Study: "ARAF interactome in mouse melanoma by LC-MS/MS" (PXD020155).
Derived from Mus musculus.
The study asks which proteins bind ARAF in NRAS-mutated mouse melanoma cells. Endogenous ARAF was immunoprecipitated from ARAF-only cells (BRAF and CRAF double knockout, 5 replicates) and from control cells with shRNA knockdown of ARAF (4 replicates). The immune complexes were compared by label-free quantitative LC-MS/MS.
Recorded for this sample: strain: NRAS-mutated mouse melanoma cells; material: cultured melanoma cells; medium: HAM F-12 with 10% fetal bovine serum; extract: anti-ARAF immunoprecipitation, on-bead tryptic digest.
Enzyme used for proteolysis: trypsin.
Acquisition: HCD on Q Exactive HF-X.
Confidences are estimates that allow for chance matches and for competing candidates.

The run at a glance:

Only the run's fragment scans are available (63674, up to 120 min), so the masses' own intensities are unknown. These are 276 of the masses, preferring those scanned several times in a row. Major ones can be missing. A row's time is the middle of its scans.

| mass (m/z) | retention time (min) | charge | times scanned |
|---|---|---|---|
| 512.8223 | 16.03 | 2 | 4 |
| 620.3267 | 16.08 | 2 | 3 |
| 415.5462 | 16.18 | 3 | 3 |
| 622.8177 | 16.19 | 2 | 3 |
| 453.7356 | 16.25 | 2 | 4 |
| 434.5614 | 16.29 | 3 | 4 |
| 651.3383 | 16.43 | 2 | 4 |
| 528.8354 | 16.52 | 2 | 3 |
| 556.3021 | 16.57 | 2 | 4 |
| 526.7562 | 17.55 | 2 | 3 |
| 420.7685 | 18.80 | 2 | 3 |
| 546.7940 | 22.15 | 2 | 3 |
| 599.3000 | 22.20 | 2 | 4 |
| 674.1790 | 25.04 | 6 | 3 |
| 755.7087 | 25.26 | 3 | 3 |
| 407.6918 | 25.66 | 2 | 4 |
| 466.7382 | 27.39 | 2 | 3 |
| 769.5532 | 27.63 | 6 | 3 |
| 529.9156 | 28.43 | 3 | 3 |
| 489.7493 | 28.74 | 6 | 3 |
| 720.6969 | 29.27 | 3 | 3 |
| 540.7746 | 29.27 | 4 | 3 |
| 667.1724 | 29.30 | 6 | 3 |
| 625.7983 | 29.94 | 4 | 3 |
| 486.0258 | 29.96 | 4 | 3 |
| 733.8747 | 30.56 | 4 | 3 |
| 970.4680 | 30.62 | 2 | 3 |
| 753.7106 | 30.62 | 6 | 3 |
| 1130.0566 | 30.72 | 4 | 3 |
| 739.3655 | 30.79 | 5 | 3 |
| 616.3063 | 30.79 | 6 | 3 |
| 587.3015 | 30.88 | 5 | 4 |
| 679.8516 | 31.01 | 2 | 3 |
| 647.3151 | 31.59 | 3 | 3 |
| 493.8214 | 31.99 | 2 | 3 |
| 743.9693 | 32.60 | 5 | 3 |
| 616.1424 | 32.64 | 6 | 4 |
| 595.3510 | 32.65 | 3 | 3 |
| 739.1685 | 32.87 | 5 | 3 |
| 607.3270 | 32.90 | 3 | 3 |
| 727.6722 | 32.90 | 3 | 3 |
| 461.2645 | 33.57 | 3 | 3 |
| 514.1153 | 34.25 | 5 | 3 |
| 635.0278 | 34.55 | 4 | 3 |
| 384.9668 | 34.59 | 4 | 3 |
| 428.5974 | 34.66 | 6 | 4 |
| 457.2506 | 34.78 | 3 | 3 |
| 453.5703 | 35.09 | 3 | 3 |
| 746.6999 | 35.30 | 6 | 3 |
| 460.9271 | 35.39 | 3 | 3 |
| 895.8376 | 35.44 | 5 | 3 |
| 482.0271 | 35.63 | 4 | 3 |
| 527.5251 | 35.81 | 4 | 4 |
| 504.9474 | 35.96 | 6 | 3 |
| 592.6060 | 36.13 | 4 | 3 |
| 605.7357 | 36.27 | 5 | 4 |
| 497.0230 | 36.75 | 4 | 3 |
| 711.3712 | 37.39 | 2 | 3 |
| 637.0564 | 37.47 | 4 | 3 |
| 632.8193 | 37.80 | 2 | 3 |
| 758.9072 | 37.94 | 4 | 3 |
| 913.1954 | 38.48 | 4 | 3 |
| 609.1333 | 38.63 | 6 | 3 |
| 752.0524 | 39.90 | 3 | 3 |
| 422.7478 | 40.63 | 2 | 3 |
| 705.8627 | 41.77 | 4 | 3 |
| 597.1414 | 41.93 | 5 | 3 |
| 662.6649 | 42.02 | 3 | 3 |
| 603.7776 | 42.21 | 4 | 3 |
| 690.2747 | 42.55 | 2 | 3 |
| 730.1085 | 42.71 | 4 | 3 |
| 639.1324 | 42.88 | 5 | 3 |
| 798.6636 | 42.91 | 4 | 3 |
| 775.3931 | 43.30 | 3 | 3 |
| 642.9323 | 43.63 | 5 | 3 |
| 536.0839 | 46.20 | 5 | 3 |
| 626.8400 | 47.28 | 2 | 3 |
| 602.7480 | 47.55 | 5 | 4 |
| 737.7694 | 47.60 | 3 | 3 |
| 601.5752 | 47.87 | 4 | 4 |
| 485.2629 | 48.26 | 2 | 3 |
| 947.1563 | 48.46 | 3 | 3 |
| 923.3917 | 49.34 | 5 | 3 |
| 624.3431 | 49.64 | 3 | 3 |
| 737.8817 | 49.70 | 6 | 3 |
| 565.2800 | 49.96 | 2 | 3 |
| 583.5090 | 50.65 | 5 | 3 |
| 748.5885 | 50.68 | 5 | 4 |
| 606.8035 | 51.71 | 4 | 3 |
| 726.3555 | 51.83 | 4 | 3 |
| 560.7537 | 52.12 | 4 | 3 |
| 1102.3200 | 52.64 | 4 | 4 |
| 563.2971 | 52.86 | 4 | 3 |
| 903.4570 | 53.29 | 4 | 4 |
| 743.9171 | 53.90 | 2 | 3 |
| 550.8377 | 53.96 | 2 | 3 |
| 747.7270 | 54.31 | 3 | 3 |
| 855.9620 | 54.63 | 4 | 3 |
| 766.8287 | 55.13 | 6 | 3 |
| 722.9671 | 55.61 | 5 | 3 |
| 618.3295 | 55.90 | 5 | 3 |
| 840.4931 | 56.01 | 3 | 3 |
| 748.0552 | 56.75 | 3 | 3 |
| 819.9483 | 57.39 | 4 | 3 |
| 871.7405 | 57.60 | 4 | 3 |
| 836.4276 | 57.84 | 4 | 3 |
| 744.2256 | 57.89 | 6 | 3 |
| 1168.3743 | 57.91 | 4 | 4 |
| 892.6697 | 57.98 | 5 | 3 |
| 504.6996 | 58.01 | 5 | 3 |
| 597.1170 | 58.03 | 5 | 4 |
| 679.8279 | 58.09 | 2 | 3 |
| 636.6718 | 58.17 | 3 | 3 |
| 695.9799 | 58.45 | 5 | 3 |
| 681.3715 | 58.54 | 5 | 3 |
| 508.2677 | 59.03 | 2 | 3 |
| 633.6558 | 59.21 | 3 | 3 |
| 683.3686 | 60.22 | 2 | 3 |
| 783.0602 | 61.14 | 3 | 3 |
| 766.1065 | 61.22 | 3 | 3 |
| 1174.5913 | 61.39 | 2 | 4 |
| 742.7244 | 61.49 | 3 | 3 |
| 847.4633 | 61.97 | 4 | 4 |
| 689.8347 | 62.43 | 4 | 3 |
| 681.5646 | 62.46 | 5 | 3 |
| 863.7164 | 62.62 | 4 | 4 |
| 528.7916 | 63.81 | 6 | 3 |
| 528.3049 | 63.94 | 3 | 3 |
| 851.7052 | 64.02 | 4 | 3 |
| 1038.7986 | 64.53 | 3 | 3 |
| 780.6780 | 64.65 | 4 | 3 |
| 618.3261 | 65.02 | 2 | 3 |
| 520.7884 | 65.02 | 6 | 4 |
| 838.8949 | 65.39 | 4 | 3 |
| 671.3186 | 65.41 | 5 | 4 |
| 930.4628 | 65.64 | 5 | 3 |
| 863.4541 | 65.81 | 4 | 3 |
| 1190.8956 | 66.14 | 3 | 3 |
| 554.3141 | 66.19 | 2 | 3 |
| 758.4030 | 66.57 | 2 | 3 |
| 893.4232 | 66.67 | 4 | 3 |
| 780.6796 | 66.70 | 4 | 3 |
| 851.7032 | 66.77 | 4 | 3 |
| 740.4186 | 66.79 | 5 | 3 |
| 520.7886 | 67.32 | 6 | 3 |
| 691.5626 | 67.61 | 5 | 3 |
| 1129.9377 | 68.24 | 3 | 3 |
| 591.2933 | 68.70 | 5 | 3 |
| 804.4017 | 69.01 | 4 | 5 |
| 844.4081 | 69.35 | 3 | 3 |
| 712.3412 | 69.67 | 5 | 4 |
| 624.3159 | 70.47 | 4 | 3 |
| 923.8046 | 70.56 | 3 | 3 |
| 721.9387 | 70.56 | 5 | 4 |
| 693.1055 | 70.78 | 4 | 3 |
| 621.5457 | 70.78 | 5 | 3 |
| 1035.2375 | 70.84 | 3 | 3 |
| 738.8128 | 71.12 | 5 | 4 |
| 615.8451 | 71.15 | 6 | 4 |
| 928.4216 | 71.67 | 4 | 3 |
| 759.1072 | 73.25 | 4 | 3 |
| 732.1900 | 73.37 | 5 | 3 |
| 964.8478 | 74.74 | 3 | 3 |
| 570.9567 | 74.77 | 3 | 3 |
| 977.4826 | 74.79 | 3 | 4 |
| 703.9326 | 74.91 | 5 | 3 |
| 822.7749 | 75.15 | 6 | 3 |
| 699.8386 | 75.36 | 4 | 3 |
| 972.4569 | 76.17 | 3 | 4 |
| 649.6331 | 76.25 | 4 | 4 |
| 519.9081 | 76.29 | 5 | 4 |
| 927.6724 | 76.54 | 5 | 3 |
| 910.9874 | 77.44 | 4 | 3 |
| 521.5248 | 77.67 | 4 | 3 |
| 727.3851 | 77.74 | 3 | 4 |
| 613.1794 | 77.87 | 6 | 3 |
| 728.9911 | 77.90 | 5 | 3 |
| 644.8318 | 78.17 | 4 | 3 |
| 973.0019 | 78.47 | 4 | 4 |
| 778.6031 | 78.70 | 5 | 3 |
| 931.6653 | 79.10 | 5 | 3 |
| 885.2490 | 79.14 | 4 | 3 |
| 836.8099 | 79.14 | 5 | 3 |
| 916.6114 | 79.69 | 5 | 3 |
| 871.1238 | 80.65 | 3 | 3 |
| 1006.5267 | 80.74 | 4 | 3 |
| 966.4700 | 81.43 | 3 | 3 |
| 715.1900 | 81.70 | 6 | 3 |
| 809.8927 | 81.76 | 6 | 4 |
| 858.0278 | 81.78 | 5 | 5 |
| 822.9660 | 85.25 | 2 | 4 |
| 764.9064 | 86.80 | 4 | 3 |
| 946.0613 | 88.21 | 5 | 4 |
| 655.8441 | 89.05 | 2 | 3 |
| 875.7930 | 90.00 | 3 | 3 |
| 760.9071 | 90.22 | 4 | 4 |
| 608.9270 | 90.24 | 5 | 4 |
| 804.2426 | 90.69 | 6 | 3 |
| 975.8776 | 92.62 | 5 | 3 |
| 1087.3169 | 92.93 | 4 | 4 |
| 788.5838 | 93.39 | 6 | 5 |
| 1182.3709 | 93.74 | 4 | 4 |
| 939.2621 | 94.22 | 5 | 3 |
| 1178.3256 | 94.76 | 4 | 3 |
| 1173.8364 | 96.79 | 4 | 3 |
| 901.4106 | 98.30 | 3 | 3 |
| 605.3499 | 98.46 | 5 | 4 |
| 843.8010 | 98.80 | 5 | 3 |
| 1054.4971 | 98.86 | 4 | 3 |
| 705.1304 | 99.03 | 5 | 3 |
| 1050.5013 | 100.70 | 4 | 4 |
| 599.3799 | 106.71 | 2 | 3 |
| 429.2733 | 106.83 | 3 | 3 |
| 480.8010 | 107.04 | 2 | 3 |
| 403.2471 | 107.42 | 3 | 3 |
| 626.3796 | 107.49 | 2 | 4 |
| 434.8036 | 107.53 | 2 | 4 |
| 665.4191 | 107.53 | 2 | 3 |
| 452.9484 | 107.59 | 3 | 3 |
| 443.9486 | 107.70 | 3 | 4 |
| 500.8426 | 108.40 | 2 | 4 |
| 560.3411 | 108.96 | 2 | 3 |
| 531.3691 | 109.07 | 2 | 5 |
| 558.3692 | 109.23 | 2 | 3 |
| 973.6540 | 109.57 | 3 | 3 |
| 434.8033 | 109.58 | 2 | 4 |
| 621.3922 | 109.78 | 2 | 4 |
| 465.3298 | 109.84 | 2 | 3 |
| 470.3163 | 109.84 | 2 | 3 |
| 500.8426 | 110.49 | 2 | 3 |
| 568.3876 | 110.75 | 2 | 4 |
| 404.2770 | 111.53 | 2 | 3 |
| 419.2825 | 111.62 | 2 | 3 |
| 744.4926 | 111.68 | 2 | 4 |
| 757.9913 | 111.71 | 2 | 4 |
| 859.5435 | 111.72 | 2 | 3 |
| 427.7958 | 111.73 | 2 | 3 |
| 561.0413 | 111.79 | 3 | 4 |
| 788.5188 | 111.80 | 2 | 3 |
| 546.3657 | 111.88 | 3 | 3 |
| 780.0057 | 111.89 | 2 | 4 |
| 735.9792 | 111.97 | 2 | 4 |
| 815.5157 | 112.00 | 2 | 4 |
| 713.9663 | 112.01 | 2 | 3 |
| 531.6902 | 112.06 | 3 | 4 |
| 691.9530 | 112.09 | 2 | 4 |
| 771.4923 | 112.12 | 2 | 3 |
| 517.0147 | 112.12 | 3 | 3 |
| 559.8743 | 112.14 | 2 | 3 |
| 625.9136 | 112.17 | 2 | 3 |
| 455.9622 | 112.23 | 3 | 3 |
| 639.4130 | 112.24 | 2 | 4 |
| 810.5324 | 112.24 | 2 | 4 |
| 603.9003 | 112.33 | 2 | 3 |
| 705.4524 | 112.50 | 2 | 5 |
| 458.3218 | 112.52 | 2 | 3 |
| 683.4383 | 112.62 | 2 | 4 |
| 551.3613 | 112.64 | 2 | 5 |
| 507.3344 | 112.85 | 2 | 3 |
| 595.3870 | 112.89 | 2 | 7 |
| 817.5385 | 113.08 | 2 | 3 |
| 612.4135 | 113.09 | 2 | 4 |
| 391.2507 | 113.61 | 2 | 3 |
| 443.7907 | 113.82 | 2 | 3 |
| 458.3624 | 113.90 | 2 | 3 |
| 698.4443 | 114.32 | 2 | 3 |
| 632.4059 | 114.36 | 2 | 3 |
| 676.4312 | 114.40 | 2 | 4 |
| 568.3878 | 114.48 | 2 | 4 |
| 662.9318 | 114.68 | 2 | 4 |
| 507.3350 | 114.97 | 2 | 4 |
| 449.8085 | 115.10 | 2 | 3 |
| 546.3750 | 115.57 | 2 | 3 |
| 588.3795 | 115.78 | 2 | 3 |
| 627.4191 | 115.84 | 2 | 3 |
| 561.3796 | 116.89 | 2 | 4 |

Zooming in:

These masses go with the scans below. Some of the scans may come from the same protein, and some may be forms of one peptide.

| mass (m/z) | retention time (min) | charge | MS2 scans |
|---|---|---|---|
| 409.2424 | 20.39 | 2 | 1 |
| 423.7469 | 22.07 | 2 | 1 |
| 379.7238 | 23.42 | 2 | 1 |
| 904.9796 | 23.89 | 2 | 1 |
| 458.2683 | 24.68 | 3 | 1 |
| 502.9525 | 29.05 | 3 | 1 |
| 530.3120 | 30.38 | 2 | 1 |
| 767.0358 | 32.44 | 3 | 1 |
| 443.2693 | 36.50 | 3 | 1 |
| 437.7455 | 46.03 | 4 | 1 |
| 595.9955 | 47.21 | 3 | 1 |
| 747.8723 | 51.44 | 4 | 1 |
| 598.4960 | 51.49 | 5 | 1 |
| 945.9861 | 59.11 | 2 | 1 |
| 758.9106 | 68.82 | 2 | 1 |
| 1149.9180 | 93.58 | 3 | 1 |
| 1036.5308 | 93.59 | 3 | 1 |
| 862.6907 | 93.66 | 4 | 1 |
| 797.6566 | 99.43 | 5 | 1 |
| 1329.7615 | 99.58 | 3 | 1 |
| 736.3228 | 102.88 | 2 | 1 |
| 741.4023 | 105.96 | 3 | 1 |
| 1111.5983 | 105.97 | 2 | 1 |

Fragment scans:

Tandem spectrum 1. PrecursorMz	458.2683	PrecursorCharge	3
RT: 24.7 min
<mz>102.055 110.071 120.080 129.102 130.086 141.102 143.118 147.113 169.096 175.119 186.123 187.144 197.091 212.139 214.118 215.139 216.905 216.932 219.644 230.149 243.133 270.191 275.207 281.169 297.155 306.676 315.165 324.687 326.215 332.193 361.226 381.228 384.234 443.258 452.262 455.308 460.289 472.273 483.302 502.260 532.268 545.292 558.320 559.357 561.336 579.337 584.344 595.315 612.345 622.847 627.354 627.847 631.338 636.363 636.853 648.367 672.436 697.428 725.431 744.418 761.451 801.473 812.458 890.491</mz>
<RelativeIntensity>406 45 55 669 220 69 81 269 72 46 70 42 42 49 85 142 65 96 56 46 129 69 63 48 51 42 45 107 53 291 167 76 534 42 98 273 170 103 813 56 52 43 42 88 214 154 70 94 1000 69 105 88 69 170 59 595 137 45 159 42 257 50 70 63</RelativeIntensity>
Call: RINVELSTKGQK, probability 99%
Protein: RNA-binding protein 14 (Rbm14, Q8C2Q3)
Identified fragments: [(102.055, "E immonium"), (129.102, "y1-H2O"), (130.086, "y1-NH3"), (147.113, "y1"), (186.123, "int KG"), (212.139, "int TK-H2O"), (214.118, "int NV"), (215.139, "int EL-CO"), (230.149, "int TK"), (243.133, "int EL"), (270.191, "b2"), (281.169, "y5^2"), (306.676, "b5^2"), (315.165, "y3-NH3"), (324.687, "y6^2"), (332.193, "y3"), (381.228, "y7^2"), (384.234, "b3"), (443.258, "y4-NH3"), (452.262, "precursor-H2O^3"), (455.308, "a4"), (460.289, "y4"), (483.302, "b4"), (561.336, "y5"), (595.315, "b5-NH3"), (612.345, "b5"), (631.338, "y6-NH3"), (648.367, "y6"), (725.431, "b6"), (744.418, "y7-NH3"), (761.451, "y7"), (812.458, "b7"), (890.491, "y8")]

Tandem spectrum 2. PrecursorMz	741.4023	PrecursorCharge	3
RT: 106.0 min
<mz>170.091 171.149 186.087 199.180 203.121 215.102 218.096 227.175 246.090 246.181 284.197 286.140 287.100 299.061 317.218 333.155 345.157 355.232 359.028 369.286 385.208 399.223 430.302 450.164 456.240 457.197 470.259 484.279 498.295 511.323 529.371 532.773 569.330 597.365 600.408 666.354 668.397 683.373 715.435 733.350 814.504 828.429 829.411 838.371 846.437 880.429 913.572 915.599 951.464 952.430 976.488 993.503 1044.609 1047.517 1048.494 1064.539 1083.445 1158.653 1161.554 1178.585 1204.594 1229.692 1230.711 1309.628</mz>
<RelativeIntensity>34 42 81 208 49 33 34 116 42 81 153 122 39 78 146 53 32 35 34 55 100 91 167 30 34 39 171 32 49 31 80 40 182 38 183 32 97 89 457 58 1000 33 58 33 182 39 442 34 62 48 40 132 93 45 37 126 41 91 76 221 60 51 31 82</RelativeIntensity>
Call: IIGINGDYFANMVVDAVLAVK, probability 99%
Protein: T-complex protein 1 subunit alpha (Tcp1, P11983)
Identified fragments: [(186.087, "int AN"), (199.180, "a2"), (215.102, "int VD"), (218.096, "int NM-CO"), (227.175, "b2"), (246.090, "int NM"), (246.181, "y2"), (284.197, "b3"), (286.140, "int VDA"), (287.100, "int NGD"), (317.218, "y3"), (333.155, "int FAN"), (345.157, "int NMV"), (355.232, "int AVLA"), (385.208, "int VVDA"), (399.223, "int DAVL"), (430.302, "y4"), (450.164, "int NGDY"), (511.323, "b5"), (529.371, "y5"), (600.408, "y6"), (683.373, "b7"), (715.435, "y7"), (814.504, "y8"), (828.429, "b8-H2O"), (829.411, "b8-NH3"), (846.437, "b8"), (913.572, "y9"), (993.503, "b9"), (1044.609, "y10"), (1047.517, "b10-NH3"), (1064.539, "b10"), (1158.653, "y11"), (1161.554, "b11-NH3"), (1178.585, "b11"), (1229.692, "y12"), (1309.628, "b12")]

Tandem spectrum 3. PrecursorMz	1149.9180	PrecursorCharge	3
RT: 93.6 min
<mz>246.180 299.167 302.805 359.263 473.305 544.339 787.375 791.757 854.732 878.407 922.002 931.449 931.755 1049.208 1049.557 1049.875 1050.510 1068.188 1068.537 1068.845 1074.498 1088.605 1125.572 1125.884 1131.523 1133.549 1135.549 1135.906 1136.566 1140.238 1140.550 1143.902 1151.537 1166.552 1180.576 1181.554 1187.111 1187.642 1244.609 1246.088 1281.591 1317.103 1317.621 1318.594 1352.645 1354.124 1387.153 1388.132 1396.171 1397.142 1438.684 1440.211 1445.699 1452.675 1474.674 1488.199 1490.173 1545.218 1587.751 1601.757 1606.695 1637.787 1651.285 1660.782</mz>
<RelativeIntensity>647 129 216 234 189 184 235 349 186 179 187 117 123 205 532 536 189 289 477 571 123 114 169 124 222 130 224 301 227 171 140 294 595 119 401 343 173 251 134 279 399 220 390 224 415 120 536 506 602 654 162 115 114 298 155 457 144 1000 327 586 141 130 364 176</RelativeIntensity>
Call: [Acetyl]-MEGPLSVFGDRSTGEAVRSQNVMAAASIANIVK, probability 90%
Protein: T-complex protein 1 subunit alpha (Tcp1, P11983)
Identified fragments: [(246.180, "y2"), (299.167, "int IAN"), (359.263, "y3"), (473.305, "y4"), (544.339, "y5"), (922.002, "y18^2"), (1049.208, "y31^3"), (1088.605, "y11"), (1143.902, "precursor-H2O^3"), (1180.576, "b22^2"), (1187.111, "y23^2"), (1246.088, "b23^2"), (1281.591, "b24^2"), (1317.103, "b25^2"), (1318.594, "b12"), (1352.645, "b26^2"), (1387.153, "b27-H2O^2"), (1396.171, "b27^2"), (1452.675, "b28^2"), (1488.199, "b29^2"), (1545.218, "b30^2"), (1601.757, "b31^2"), (1651.285, "b32^2")]

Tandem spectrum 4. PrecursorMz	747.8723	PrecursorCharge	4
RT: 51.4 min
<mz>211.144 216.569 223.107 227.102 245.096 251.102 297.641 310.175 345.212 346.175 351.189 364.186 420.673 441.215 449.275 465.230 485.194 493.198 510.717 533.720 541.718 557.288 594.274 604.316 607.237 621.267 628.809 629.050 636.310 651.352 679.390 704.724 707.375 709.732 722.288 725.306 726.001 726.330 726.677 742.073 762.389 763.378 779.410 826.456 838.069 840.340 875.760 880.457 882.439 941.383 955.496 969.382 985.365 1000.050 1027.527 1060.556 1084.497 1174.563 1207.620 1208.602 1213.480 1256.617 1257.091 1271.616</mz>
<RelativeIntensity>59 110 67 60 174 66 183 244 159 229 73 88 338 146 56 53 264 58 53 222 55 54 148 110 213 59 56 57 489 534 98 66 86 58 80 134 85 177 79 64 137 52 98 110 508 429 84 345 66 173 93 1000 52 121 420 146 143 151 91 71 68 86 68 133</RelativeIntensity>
Call: YSLIPEEEEEKEEAKAEGLEKPDPTK, probability 60%
Protein: Zinc finger CCHC domain-containing protein 17 (Zcchc17, Q9ESX4), if the peptide is right
Identified fragments: [(223.107, "a2"), (251.102, "b2"), (345.212, "y3"), (346.175, "b3-H2O"), (364.186, "b3"), (557.288, "y5"), (838.069, "y22^3"), (875.760, "y23^3")]
Apparently also in the isolation window: RGHNEMDEPM[Oxidation]FTQPLMYK (3+, m/z 747.34): y2 310.175, b3 351.189, y3 441.215, b4 465.230, b5 594.274, y5 651.352, y6 779.410, b7 840.340, y7 880.457, b8 969.382, y8 1027.527, y9 1174.563, y10 1271.616

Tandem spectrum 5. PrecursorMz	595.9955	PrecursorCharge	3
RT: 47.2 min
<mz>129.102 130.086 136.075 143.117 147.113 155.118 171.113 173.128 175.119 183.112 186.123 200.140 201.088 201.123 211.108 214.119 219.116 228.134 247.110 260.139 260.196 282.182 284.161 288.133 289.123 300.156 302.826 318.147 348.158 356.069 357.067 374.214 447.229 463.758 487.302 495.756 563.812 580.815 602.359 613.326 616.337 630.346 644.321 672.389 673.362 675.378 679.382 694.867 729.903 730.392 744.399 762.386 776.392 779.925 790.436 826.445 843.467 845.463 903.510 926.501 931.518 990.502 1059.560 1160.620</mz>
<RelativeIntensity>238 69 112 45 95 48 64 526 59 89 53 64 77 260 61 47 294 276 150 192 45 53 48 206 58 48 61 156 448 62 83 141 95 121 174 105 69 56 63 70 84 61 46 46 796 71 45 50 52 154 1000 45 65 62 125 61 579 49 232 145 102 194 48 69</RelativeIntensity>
Call: LNVAEVTQSEIAQKQK, probability 90%
Protein: Alpha-parvin (Parva, Q9EPC1)
Identified fragments: [(129.102, "y1-H2O"), (130.086, "y1-NH3"), (147.113, "y1"), (200.140, "a2"), (211.108, "b2-NH3"), (228.134, "b2"), (580.815, "y10^2"), (602.359, "y5"), (630.346, "y11^2"), (694.867, "y12^2"), (730.392, "y13^2"), (779.925, "y14^2"), (931.518, "y8"), (1059.560, "y9"), (1160.620, "y10")]
Apparently also in the isolation window: SIM[Oxidation]VAGELGAAR (2+, m/z 595.81): y1 175.119, b2 201.123, b3 348.158, y4 374.214, b4 447.229, y6 616.337, y7 673.362, y8 744.399, y9 843.467, y10 990.502

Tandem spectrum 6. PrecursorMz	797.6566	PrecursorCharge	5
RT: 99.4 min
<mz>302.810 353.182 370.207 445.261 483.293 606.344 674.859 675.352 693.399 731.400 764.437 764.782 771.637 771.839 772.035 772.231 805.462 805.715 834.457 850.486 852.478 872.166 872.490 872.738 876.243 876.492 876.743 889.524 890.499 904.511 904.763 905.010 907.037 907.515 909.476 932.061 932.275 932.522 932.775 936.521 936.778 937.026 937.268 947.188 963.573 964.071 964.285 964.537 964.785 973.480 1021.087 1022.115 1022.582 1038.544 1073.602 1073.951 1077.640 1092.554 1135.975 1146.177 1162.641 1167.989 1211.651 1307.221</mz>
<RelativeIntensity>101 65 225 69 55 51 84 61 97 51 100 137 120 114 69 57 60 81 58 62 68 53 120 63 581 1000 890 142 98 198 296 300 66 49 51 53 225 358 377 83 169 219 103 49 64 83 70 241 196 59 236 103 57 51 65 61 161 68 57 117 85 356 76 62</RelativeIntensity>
Call: LQQLPADFGRLVNLQHLDLLNNRLVTLPVSFAQLK, probability 90%
Protein: Leucine-rich repeat-containing protein 59 (Lrrc59, Q922Q8)
Identified fragments: [(353.182, "b3-NH3"), (370.207, "b3"), (445.261, "y8^2"), (483.293, "b4"), (693.399, "y6"), (764.437, "y20^3"), (850.486, "y15^2"), (872.490, "y8-NH3"), (889.524, "y8"), (890.499, "b23^3"), (907.037, "y16^2"), (963.573, "y17^2"), (964.071, "y17^2 13C"), (1021.087, "y18^2"), (1073.602, "y28^3"), (1077.640, "y19^2"), (1146.177, "y20^2"), (1167.989, "y31^3")]

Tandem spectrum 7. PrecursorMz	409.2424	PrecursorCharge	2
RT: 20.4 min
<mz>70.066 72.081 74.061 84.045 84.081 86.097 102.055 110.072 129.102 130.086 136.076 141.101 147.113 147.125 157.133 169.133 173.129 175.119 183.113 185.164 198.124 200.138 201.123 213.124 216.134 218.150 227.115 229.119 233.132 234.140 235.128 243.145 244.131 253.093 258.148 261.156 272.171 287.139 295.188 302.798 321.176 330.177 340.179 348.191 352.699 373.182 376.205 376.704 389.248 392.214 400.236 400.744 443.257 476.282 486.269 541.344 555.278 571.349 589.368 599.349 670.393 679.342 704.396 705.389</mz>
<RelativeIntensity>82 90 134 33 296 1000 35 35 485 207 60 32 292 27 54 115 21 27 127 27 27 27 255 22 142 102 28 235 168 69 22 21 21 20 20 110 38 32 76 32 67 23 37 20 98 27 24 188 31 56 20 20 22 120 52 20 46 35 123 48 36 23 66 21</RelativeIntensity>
Call: LDLSKNK, probability 99%
Protein: Leucine-rich repeat-containing protein 59 (Lrrc59, Q922Q8) (or a close relative)
Identified fragments: [(84.081, "K-NH3 immonium"), (86.097, "L/I immonium"), (129.102, "y1-H2O"), (130.086, "y1-NH3"), (147.113, "y1"), (198.124, "int SK-H2O"), (201.123, "a2"), (216.134, "int SK"), (229.119, "b2"), (243.145, "y2-H2O"), (244.131, "y2-NH3"), (261.156, "y2"), (295.188, "y5^2"), (330.177, "int SKN"), (352.699, "y6^2"), (389.248, "y3"), (400.236, "precursor-H2O^2"), (476.282, "y4"), (589.368, "y5"), (704.396, "y6")]

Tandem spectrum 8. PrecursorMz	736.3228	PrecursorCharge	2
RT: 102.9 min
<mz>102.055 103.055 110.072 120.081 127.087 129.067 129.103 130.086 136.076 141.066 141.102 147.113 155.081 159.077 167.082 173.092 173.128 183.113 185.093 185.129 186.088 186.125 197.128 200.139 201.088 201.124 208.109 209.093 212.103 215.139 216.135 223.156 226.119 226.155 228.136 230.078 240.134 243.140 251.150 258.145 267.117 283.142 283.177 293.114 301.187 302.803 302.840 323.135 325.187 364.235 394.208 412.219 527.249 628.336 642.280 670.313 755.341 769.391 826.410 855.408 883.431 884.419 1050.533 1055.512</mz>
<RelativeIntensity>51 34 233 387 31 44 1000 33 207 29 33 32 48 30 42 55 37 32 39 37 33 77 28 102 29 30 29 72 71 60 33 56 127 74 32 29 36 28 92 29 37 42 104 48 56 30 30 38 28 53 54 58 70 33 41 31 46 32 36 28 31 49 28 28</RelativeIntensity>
Call: KEGTAESDTVCTCK, probability 25%
Protein: Tumor necrosis factor receptor superfamily member 5 (Cd40, P27512), if the peptide is right
Identified fragments: [(102.055, "E immonium"), (129.103, "y1-H2O"), (130.086, "y1-NH3"), (147.113, "y1"), (240.134, "b2-H2O"), (258.145, "b2")]

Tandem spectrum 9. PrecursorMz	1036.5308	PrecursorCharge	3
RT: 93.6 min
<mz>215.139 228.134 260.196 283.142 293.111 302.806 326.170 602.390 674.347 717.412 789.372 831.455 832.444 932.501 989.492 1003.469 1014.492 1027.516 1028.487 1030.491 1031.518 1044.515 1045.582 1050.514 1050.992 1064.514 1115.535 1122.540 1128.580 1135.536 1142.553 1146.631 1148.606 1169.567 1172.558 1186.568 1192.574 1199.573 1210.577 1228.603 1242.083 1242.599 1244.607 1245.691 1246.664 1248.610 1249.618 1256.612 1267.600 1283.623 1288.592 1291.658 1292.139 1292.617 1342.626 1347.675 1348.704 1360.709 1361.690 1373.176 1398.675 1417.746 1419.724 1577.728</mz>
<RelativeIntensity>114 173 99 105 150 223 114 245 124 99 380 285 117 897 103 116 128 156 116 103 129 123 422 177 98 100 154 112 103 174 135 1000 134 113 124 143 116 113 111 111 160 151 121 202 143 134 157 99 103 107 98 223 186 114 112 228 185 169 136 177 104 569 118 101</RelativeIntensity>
Call: SSFGPVGLDKM[Oxidation]LVDDIGDVTITNDGATILK, probability 90%
Protein: T-complex protein 1 subunit alpha (Tcp1, P11983)
Identified fragments: [(215.139, "int TI"), (260.196, "y2"), (602.390, "y6"), (674.347, "b13^2"), (717.412, "y7"), (789.372, "b15^2"), (831.455, "y8"), (932.501, "y9"), (1045.582, "y10"), (1135.536, "b11"), (1146.631, "y11"), (1244.607, "b24-H2O^2"), (1245.691, "y12"), (1248.610, "b12"), (1249.618, "b12 13C"), (1347.675, "b13"), (1360.709, "y13"), (1417.746, "y14"), (1577.728, "b15")]

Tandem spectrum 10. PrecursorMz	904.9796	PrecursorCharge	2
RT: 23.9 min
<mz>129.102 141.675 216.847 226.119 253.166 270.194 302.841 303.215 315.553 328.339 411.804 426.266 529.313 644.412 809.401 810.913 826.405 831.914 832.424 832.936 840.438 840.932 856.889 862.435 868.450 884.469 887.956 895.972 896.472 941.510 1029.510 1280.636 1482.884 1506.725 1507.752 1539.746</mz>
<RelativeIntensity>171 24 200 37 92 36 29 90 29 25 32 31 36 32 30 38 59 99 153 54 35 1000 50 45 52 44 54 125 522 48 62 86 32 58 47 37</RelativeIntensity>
Call: LRAFHNEAQVNPERK, probability 90%
Protein: T-complex protein 1 subunit alpha (Tcp1, P11983)
Identified fragments: [(129.102, "y1-H2O"), (253.166, "b2-NH3"), (270.194, "b2"), (303.215, "y2"), (529.313, "y4"), (831.914, "b14^2"), (840.438, "a7"), (868.450, "b7"), (895.972, "precursor-H2O^2"), (896.472, "precursor-NH3^2"), (941.510, "y8"), (1280.636, "b11"), (1506.725, "b13"), (1539.746, "y13")]

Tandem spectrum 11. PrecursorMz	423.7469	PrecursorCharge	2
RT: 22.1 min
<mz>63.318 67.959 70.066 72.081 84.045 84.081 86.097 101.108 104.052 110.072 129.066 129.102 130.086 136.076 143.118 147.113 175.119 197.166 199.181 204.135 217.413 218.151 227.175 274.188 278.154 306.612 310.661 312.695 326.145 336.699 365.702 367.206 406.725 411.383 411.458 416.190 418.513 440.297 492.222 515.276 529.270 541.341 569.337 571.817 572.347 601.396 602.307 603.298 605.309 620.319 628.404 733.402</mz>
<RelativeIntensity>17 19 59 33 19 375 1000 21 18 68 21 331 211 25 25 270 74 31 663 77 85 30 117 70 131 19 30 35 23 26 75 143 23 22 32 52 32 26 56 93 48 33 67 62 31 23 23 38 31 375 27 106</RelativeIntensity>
Call: LIGREMK, probability 60%
Protein: Zinc finger CCHC domain-containing protein 17 (Zcchc17, Q9ESX4), if the peptide is right
Identified fragments: [(84.045, "E-H2O immonium"), (84.081, "K-NH3 immonium"), (86.097, "L/I immonium"), (101.108, "K immonium"), (104.052, "M immonium"), (129.102, "y1-H2O"), (130.086, "y1-NH3"), (147.113, "y1"), (199.181, "a2"), (227.175, "b2"), (278.154, "y2"), (310.661, "y5^2"), (367.206, "y6^2"), (440.297, "b4"), (541.341, "a5"), (569.337, "b5"), (602.307, "y5-H2O"), (603.298, "y5-NH3"), (620.319, "y5"), (733.402, "y6")]

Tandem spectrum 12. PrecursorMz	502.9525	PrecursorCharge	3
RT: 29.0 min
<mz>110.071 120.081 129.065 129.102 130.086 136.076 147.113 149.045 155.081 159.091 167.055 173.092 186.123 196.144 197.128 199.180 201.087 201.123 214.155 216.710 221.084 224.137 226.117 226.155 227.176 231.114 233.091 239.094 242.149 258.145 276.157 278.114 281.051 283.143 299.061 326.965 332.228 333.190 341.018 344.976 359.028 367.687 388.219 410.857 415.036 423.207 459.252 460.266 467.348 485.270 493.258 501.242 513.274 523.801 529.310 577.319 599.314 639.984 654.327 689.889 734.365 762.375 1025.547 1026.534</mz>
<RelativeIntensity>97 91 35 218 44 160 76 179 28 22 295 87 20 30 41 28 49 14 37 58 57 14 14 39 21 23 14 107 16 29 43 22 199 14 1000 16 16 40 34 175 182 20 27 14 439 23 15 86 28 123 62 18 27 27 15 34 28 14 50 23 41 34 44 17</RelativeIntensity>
Call: GAPKKPPQQLEWK, probability 90%
Protein: Advanced glycosylation end product-specific receptor (Ager, Q62151)
Identified fragments: [(129.065, "b2"), (129.102, "y1-H2O"), (130.086, "y1-NH3"), (147.113, "y1"), (159.091, "W immonium"), (226.117, "b3"), (333.190, "y2"), (460.266, "y11^3"), (513.274, "y8^2"), (577.319, "y9^2"), (689.889, "y11^2"), (1025.547, "y8")]

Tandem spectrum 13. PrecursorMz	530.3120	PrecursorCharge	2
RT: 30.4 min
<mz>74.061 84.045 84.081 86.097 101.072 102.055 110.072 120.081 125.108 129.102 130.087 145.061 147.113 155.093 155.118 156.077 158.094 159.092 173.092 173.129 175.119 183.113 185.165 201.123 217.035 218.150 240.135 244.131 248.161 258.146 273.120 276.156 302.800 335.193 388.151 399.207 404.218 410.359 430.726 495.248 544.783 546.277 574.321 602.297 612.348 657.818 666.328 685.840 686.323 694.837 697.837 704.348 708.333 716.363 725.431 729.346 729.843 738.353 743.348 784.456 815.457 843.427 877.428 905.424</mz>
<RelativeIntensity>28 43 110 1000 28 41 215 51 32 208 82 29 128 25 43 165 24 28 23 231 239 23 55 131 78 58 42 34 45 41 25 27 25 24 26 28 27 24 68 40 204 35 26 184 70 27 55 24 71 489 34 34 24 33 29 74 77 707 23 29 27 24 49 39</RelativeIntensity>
Compared with scan 1, this peptide measures about 313.17 Da lighter. The peaks in common include that scan's b5, b6 and y1. Shifted by that mass: that scan's y5 to 248.161 (y2 here), y6 to 335.193 (y3 here).
Call: RINVELSTK, probability 98%
Protein: RNA-binding protein 14 (Rbm14, Q8C2Q3)
Identified fragments: [(74.061, "T immonium"), (84.045, "E-H2O immonium"), (84.081, "K-NH3 immonium"), (86.097, "L/I immonium"), (102.055, "E immonium"), (129.102, "y1-H2O"), (130.087, "y1-NH3"), (147.113, "y1"), (248.161, "y2"), (335.193, "y3"), (612.348, "b5"), (725.431, "b6")]

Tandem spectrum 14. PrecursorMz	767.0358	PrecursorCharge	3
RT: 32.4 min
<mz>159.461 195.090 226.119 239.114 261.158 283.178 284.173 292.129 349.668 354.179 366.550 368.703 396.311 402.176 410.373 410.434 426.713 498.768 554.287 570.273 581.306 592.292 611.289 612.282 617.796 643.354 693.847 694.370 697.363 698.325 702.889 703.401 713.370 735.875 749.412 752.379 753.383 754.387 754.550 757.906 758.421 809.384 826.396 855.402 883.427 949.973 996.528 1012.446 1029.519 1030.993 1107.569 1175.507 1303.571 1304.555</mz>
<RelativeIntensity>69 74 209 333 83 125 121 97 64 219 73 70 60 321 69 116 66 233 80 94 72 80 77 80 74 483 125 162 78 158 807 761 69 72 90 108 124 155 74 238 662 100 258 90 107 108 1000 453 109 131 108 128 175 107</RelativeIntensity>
Call: THYPAQQGEYQPQQPVYHK, probability 99%
Protein: BAG family molecular chaperone regulator 3 (Bag3, Q9JLV1)
Identified fragments: [(226.119, "int QP"), (239.114, "b2"), (284.173, "y2"), (292.129, "int YQ"), (349.668, "b6^2"), (354.179, "int QPQ"), (402.176, "b3"), (498.768, "y8^2"), (554.287, "y9-NH3^2"), (570.273, "b5"), (643.354, "y5"), (698.325, "b6"), (754.387, "y6-NH3"), (826.396, "b7"), (996.528, "y8"), (1012.446, "b9"), (1030.993, "y17^2"), (1107.569, "y9-NH3"), (1175.507, "b10"), (1303.571, "b11")]

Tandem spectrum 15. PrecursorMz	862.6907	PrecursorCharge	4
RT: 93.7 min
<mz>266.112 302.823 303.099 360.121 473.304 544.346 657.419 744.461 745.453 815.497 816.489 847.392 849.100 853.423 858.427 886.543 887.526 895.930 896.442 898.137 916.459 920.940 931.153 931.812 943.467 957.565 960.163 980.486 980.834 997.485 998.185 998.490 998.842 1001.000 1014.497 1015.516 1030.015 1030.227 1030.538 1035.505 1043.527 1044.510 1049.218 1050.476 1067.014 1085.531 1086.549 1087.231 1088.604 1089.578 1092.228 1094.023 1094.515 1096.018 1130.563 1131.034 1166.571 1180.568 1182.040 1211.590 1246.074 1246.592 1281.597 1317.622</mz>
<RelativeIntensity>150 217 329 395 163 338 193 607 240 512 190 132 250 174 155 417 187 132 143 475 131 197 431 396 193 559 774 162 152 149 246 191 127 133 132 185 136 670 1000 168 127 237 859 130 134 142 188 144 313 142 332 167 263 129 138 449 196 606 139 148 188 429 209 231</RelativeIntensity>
The same neutral mass as scan 3, at another charge and at about the same time. Recurring here: scan 3's b22^2, b23^2, b24^2, y4, y5, y11 and y31^3.
Call: [Acetyl]-MEGPLSVFGDRSTGEAVRSQNVMAAASIANIVK, probability 99%
Protein: T-complex protein 1 subunit alpha (Tcp1, P11983)
Identified fragments: [(303.099, "b2"), (360.121, "b3"), (473.304, "y4"), (544.346, "y5"), (657.419, "y6"), (744.461, "y7"), (815.497, "y8"), (849.100, "y25^3"), (858.427, "precursor-NH3^4"), (886.543, "y9"), (898.137, "y26^3"), (931.153, "y27^3"), (957.565, "y10"), (960.163, "y28^3"), (1030.227, "y30^3"), (1049.218, "y31^3"), (1088.604, "y11"), (1092.228, "y32^3"), (1131.034, "b21^2"), (1180.568, "b22^2"), (1246.074, "b23^2"), (1281.597, "b24^2")]

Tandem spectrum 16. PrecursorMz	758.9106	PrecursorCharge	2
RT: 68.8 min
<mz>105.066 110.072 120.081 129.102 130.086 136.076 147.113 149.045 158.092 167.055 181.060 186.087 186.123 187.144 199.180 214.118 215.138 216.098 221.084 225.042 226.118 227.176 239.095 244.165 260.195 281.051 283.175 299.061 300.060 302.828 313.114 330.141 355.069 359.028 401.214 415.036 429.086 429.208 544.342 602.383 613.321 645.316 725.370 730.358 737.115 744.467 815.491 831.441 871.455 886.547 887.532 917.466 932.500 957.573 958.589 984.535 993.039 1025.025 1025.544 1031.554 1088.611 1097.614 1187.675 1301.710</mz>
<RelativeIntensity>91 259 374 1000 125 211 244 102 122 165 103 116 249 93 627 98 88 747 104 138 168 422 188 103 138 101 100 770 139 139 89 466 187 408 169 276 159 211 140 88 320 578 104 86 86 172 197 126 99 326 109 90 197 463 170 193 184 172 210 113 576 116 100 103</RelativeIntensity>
Against scan 15, the neutral mass is about 1930.93 Da lighter. Shared peaks include scan 15's y5, y7, y8, y9, y10 and y11.
Call: SQNVMAAASIANIVK, probability 98%
Protein: T-complex protein 1 subunit alpha (Tcp1, P11983)
Identified fragments: [(129.102, "y1-H2O"), (130.086, "y1-NH3"), (147.113, "y1"), (214.118, "int AAA"), (216.098, "b2"), (313.114, "b3-NH3"), (330.141, "b3"), (401.214, "a4"), (429.208, "b4"), (544.342, "y5"), (744.467, "y7"), (815.491, "y8"), (886.547, "y9"), (957.573, "y10"), (1088.611, "y11"), (1187.675, "y12"), (1301.710, "y13")]

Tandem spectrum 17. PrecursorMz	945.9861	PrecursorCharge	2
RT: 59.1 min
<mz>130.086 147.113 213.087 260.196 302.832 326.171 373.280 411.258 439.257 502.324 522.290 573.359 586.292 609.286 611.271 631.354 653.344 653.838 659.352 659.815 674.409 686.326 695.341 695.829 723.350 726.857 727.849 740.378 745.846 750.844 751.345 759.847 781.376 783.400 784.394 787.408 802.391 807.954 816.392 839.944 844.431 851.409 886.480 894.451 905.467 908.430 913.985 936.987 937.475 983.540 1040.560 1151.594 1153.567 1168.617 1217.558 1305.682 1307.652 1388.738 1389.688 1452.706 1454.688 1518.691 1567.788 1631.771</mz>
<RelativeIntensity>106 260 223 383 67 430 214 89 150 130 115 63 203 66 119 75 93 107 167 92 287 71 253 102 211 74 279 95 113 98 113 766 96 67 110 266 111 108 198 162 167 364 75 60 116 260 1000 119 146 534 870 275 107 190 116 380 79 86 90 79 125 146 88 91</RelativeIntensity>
Call: DPLLM[Oxidation]EVSRLQDSIMK, probability 35%; or DPLLM[Oxidation]EVSRLQDSMIK, probability 25%
The peaks leave doubt about the order of one residue pair.
Protein: Zinc finger protein 318 (Znf318, Q99PP2), if the peptide is right
Identified fragments (first sequence): [(130.086, "y1-NH3"), (147.113, "y1"), (213.087, "b2"), (326.171, "b3"), (411.258, "a4"), (439.257, "b4"), (522.290, "b5-CH4SO"), (586.292, "b5"), (653.344, "y11^2"), (726.857, "y12^2"), (783.400, "y13^2"), (839.944, "y14^2"), (913.985, "precursor-CH4SO^2"), (936.987, "precursor-H2O^2"), (937.475, "precursor-NH3^2"), (1305.682, "y11"), (1452.706, "y12")]

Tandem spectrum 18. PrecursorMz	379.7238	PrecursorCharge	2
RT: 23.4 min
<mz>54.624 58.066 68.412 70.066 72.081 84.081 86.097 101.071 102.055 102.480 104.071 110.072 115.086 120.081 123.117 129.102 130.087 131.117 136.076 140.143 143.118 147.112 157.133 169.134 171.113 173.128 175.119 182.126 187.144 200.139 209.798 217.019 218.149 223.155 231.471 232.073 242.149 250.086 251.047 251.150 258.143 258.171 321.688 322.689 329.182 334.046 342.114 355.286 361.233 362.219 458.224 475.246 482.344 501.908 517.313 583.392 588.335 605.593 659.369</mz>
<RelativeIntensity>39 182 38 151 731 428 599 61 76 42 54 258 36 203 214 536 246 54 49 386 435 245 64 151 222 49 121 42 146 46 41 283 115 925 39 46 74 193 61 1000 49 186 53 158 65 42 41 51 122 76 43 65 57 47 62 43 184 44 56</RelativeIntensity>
Call: VALQEAK, probability 80%
Protein: Cyclin-L1 (Ccnl1, Q52KE7), if the peptide is right
Identified fragments: [(72.081, "V immonium"), (84.081, "K-NH3 immonium"), (86.097, "L/I immonium"), (101.071, "Q immonium"), (102.055, "E immonium"), (129.102, "y1-H2O"), (130.087, "y1-NH3"), (143.118, "a2"), (147.112, "y1"), (171.113, "b2"), (200.139, "y2-H2O"), (218.149, "y2"), (329.182, "y3-H2O"), (458.224, "y4-NH3"), (475.246, "y4"), (588.335, "y5"), (659.369, "y6")]

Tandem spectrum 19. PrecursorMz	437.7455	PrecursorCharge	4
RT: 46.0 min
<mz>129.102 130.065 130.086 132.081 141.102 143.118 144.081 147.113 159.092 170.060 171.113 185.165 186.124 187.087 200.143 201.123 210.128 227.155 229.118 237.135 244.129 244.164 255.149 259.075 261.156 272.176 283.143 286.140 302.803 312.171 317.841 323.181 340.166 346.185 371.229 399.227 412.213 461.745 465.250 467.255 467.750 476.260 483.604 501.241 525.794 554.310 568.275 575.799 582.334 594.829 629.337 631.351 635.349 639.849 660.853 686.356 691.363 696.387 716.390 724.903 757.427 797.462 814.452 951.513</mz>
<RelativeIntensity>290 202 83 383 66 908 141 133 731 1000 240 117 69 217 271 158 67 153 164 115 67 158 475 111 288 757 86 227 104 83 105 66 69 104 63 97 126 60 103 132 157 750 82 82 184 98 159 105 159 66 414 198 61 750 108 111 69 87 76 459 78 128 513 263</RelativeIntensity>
Call: WIGLDLVHGKPRDNK, probability 99%
Protein: T-complex protein 1 subunit alpha (Tcp1, P11983)
Identified fragments: [(129.102, "y1-H2O"), (130.086, "y1-NH3"), (143.118, "int IG-CO"), (147.113, "y1"), (159.092, "W immonium"), (171.113, "int IG"), (186.124, "int GK"), (201.123, "int LD-CO"), (229.118, "int LD"), (237.135, "int VH"), (244.129, "y2-NH3"), (261.156, "y2"), (272.176, "a2"), (286.140, "int GLD"), (317.841, "y8^3"), (323.181, "int HGK"), (399.227, "int IGLD"), (467.255, "y8-H2O^2"), (467.750, "y8-NH3^2"), (476.260, "y8^2"), (483.604, "y13^3"), (525.794, "y9^2"), (582.334, "y10^2"), (629.337, "y5"), (639.849, "y11^2"), (696.387, "y12^2"), (716.390, "y13-NH3^2"), (724.903, "y13^2"), (757.427, "y6"), (797.462, "b7"), (814.452, "y7"), (951.513, "y8")]

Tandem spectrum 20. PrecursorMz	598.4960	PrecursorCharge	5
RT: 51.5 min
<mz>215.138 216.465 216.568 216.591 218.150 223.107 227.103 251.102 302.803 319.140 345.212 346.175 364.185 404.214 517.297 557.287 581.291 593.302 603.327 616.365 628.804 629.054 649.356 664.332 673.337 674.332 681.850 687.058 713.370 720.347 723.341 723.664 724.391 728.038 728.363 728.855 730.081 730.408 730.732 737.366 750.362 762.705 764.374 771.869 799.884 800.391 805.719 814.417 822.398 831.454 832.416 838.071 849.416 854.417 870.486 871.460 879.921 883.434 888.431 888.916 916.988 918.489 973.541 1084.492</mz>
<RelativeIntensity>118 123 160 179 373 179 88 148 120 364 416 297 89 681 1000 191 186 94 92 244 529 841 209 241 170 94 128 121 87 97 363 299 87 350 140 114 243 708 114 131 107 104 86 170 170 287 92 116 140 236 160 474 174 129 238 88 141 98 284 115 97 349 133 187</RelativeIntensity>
Call: YSLIPEEEEEKEEAKAEGLEKPDPTK, probability 90%
Protein: Zinc finger CCHC domain-containing protein 17 (Zcchc17, Q9ESX4)
Identified fragments: [(223.107, "a2"), (251.102, "b2"), (345.212, "y3"), (346.175, "b3-H2O"), (364.185, "b3"), (557.287, "y5"), (674.332, "b11^2"), (762.705, "y20^3"), (805.719, "y21^3"), (814.417, "y7"), (832.416, "b7"), (838.071, "y22^3")]

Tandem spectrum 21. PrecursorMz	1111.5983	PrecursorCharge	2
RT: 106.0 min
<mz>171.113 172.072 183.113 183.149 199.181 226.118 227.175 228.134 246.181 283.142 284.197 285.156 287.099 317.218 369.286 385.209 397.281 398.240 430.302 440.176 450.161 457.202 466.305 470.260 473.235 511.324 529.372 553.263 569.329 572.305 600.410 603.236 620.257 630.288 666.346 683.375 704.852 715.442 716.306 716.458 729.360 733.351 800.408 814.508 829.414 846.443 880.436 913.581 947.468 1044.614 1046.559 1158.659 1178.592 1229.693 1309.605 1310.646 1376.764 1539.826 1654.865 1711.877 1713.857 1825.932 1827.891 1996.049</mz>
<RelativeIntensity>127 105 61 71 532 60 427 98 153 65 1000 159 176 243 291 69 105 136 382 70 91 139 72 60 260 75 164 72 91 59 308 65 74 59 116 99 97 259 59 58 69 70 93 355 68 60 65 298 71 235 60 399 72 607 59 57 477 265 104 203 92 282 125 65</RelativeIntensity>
Same neutral mass as scan 2, at another charge and at about the same time. The peaks in common include that scan's y5, y6, y7, y8, y9, y10, y11 and y12.
Call: IIGINGDYFANMVVDAVLAVK, probability 99%
Protein: T-complex protein 1 subunit alpha (Tcp1, P11983)
Identified fragments: [(171.113, "int IG"), (172.072, "int NG"), (199.181, "a2"), (227.175, "b2"), (228.134, "int IN"), (246.181, "y2"), (284.197, "b3"), (285.156, "int GIN"), (287.099, "int NGD"), (317.218, "y3"), (369.286, "a4"), (385.209, "int VVDA"), (397.281, "b4"), (398.240, "int IGIN"), (430.302, "y4"), (450.161, "int NGDY"), (511.324, "b5"), (529.372, "y5"), (600.410, "y6"), (666.346, "b7-NH3"), (683.375, "b7"), (715.442, "y7"), (814.508, "y8"), (829.414, "b8-NH3"), (846.443, "b8"), (913.581, "y9"), (1044.614, "y10"), (1046.559, "y20-NH3^2"), (1158.659, "y11"), (1178.592, "b11"), (1229.693, "y12"), (1376.764, "y13"), (1539.826, "y14"), (1654.865, "y15"), (1711.877, "y16"), (1825.932, "y17"), (1996.049, "y19")]

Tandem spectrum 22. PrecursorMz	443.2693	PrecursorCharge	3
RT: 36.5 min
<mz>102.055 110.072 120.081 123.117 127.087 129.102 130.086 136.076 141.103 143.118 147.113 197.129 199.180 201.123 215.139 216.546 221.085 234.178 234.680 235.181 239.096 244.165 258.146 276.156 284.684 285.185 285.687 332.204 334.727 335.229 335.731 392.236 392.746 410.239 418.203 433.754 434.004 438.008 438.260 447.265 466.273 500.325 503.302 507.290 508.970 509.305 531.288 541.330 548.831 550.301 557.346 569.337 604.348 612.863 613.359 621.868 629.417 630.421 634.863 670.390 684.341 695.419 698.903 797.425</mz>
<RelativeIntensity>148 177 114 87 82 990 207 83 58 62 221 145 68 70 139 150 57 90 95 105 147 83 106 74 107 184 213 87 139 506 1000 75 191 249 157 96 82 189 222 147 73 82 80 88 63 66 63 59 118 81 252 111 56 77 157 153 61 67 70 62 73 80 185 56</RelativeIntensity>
Call: LRLGEKEILEK, probability 75%
Protein: Actin-histidine N-methyltransferase (Setd3, Q91WC0), if the peptide is right
Identified fragments: [(102.055, "E immonium"), (127.087, "b2-NH3^2"), (129.102, "y1-H2O"), (130.086, "y1-NH3"), (147.113, "y1"), (258.146, "y2-H2O"), (276.156, "y2"), (569.337, "b5"), (613.359, "y5-H2O")]

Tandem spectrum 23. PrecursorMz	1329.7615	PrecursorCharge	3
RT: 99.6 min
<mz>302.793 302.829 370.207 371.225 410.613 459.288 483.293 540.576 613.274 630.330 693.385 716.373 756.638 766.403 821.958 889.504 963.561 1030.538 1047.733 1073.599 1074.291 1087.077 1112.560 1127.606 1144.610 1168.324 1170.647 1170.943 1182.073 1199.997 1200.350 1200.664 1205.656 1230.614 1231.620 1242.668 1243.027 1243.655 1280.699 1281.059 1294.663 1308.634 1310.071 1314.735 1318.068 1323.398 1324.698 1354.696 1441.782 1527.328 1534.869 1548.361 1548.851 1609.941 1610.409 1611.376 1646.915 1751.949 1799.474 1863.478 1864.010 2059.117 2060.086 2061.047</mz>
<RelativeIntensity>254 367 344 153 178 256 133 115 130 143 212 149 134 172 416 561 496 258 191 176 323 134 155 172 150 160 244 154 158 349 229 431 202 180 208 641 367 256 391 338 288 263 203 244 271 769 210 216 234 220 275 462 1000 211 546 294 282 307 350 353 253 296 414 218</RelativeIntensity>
Call: LQQLPADFGRLVN[Deamidated]LQHLDLLNNRLVTLPVSFAQLK at M+2, probability 50%; or LQQLPADFGRLVNLQ[Deamidated]HLDLLNNRLVTLPVSFAQLK at M+2, probability 40%
Protein: Leucine-rich repeat-containing protein 59 (Lrrc59, Q922Q8)
Identified fragments (first sequence): [(370.207, "b3"), (371.225, "y3-NH3"), (459.288, "y4"), (483.293, "b4"), (693.385, "y6"), (766.403, "b7"), (889.504, "y8"), (963.561, "y17^2"), (1030.538, "b18^2"), (1087.077, "b19^2"), (1200.664, "b21^2"), (1323.398, "precursor-NH3^3"), (1441.782, "b25^2"), (1548.851, "b27^2"), (1610.409, "y28^2"), (1646.915, "b29^2"), (1751.949, "y31^2"), (1799.474, "b32^2"), (1863.478, "b33^2"), (1864.010, "y33-NH3^2"), (2060.086, "b18")]

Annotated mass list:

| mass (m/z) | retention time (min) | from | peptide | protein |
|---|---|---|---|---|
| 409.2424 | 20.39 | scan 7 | LDLSKNK | Lrrc59 (or a close relative) |
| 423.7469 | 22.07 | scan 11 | LIGREMK (uncertain) | Zcchc17, if the peptide is right |
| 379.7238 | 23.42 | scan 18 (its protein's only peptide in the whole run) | VALQEAK (uncertain) | Ccnl1, if the peptide is right (rests on one peptide) |
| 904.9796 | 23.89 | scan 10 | LRAFHNEAQVNPERK | Tcp1 |
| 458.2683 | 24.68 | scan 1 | RINVELSTKGQK | Rbm14 |
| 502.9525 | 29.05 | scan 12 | GAPKKPPQQLEWK | Ager |
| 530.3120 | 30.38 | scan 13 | RINVELSTK | Rbm14 |
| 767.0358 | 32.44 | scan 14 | THYPAQQGEYQPQQPVYHK | Bag3 |
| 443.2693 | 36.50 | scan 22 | LRLGEKEILEK (uncertain) | Setd3, if the peptide is right |
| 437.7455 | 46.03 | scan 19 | WIGLDLVHGKPRDNK | Tcp1 |
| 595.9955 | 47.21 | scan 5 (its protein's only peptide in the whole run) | LNVAEVTQSEIAQKQK | Parva (rests on one peptide) |
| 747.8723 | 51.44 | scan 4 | YSLIPEEEEEKEEAKAEGLEKPDPTK (uncertain) | Zcchc17, if the peptide is right |
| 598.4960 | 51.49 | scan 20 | YSLIPEEEEEKEEAKAEGLEKPDPTK | Zcchc17 |
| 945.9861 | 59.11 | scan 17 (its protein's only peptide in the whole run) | DPLLM[Oxidation]EVSRLQDSIMK (only a guess) | Znf318, if the peptide is right (rests on one peptide) |
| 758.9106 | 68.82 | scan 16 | SQNVMAAASIANIVK | Tcp1 |
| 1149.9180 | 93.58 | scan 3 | [Acetyl]-MEGPLSVFGDRSTGEAVRSQNVMAAASIANIVK | Tcp1 |
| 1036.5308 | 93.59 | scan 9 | SSFGPVGLDKM[Oxidation]LVDDIGDVTITNDGATILK | Tcp1 |
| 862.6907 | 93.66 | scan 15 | [Acetyl]-MEGPLSVFGDRSTGEAVRSQNVMAAASIANIVK | Tcp1 |
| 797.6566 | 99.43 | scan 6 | LQQLPADFGRLVNLQHLDLLNNRLVTLPVSFAQLK | Lrrc59 |
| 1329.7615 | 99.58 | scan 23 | LQQLPADFGRLVN[Deamidated]LQHLDLLNNRLVTLPVSFAQLK at M+2 (uncertain) | Lrrc59 |
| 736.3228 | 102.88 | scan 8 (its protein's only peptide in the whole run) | KEGTAESDTVCTCK (only a guess) | Cd40, if the peptide is right (rests on one peptide) |
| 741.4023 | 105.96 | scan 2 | IIGINGDYFANMVVDAVLAVK | Tcp1 |
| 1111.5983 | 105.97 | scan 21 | IIGINGDYFANMVVDAVLAVK | Tcp1 |

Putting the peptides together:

- Scans 1 and 13: 2 peptides of RNA-binding protein 14 (Rbm14, Q8C2Q3). These scans cover residues 141-152 of its 669 residues.
- Scans 2, 3, 9, 10, 15, 16, 19 and 21: 6 peptides of T-complex protein 1 subunit alpha (Tcp1, P11983). These scans cover residues 1-63, 160-180, 467-481 and 485-499 of its 556 residues.
- Scans 6, 7 and 23: 2 peptides of Leucine-rich repeat-containing protein 59 (Lrrc59, Q922Q8). These scans cover residues 67-108 of its 307 residues. 1 of the peptides could also come from a close relative.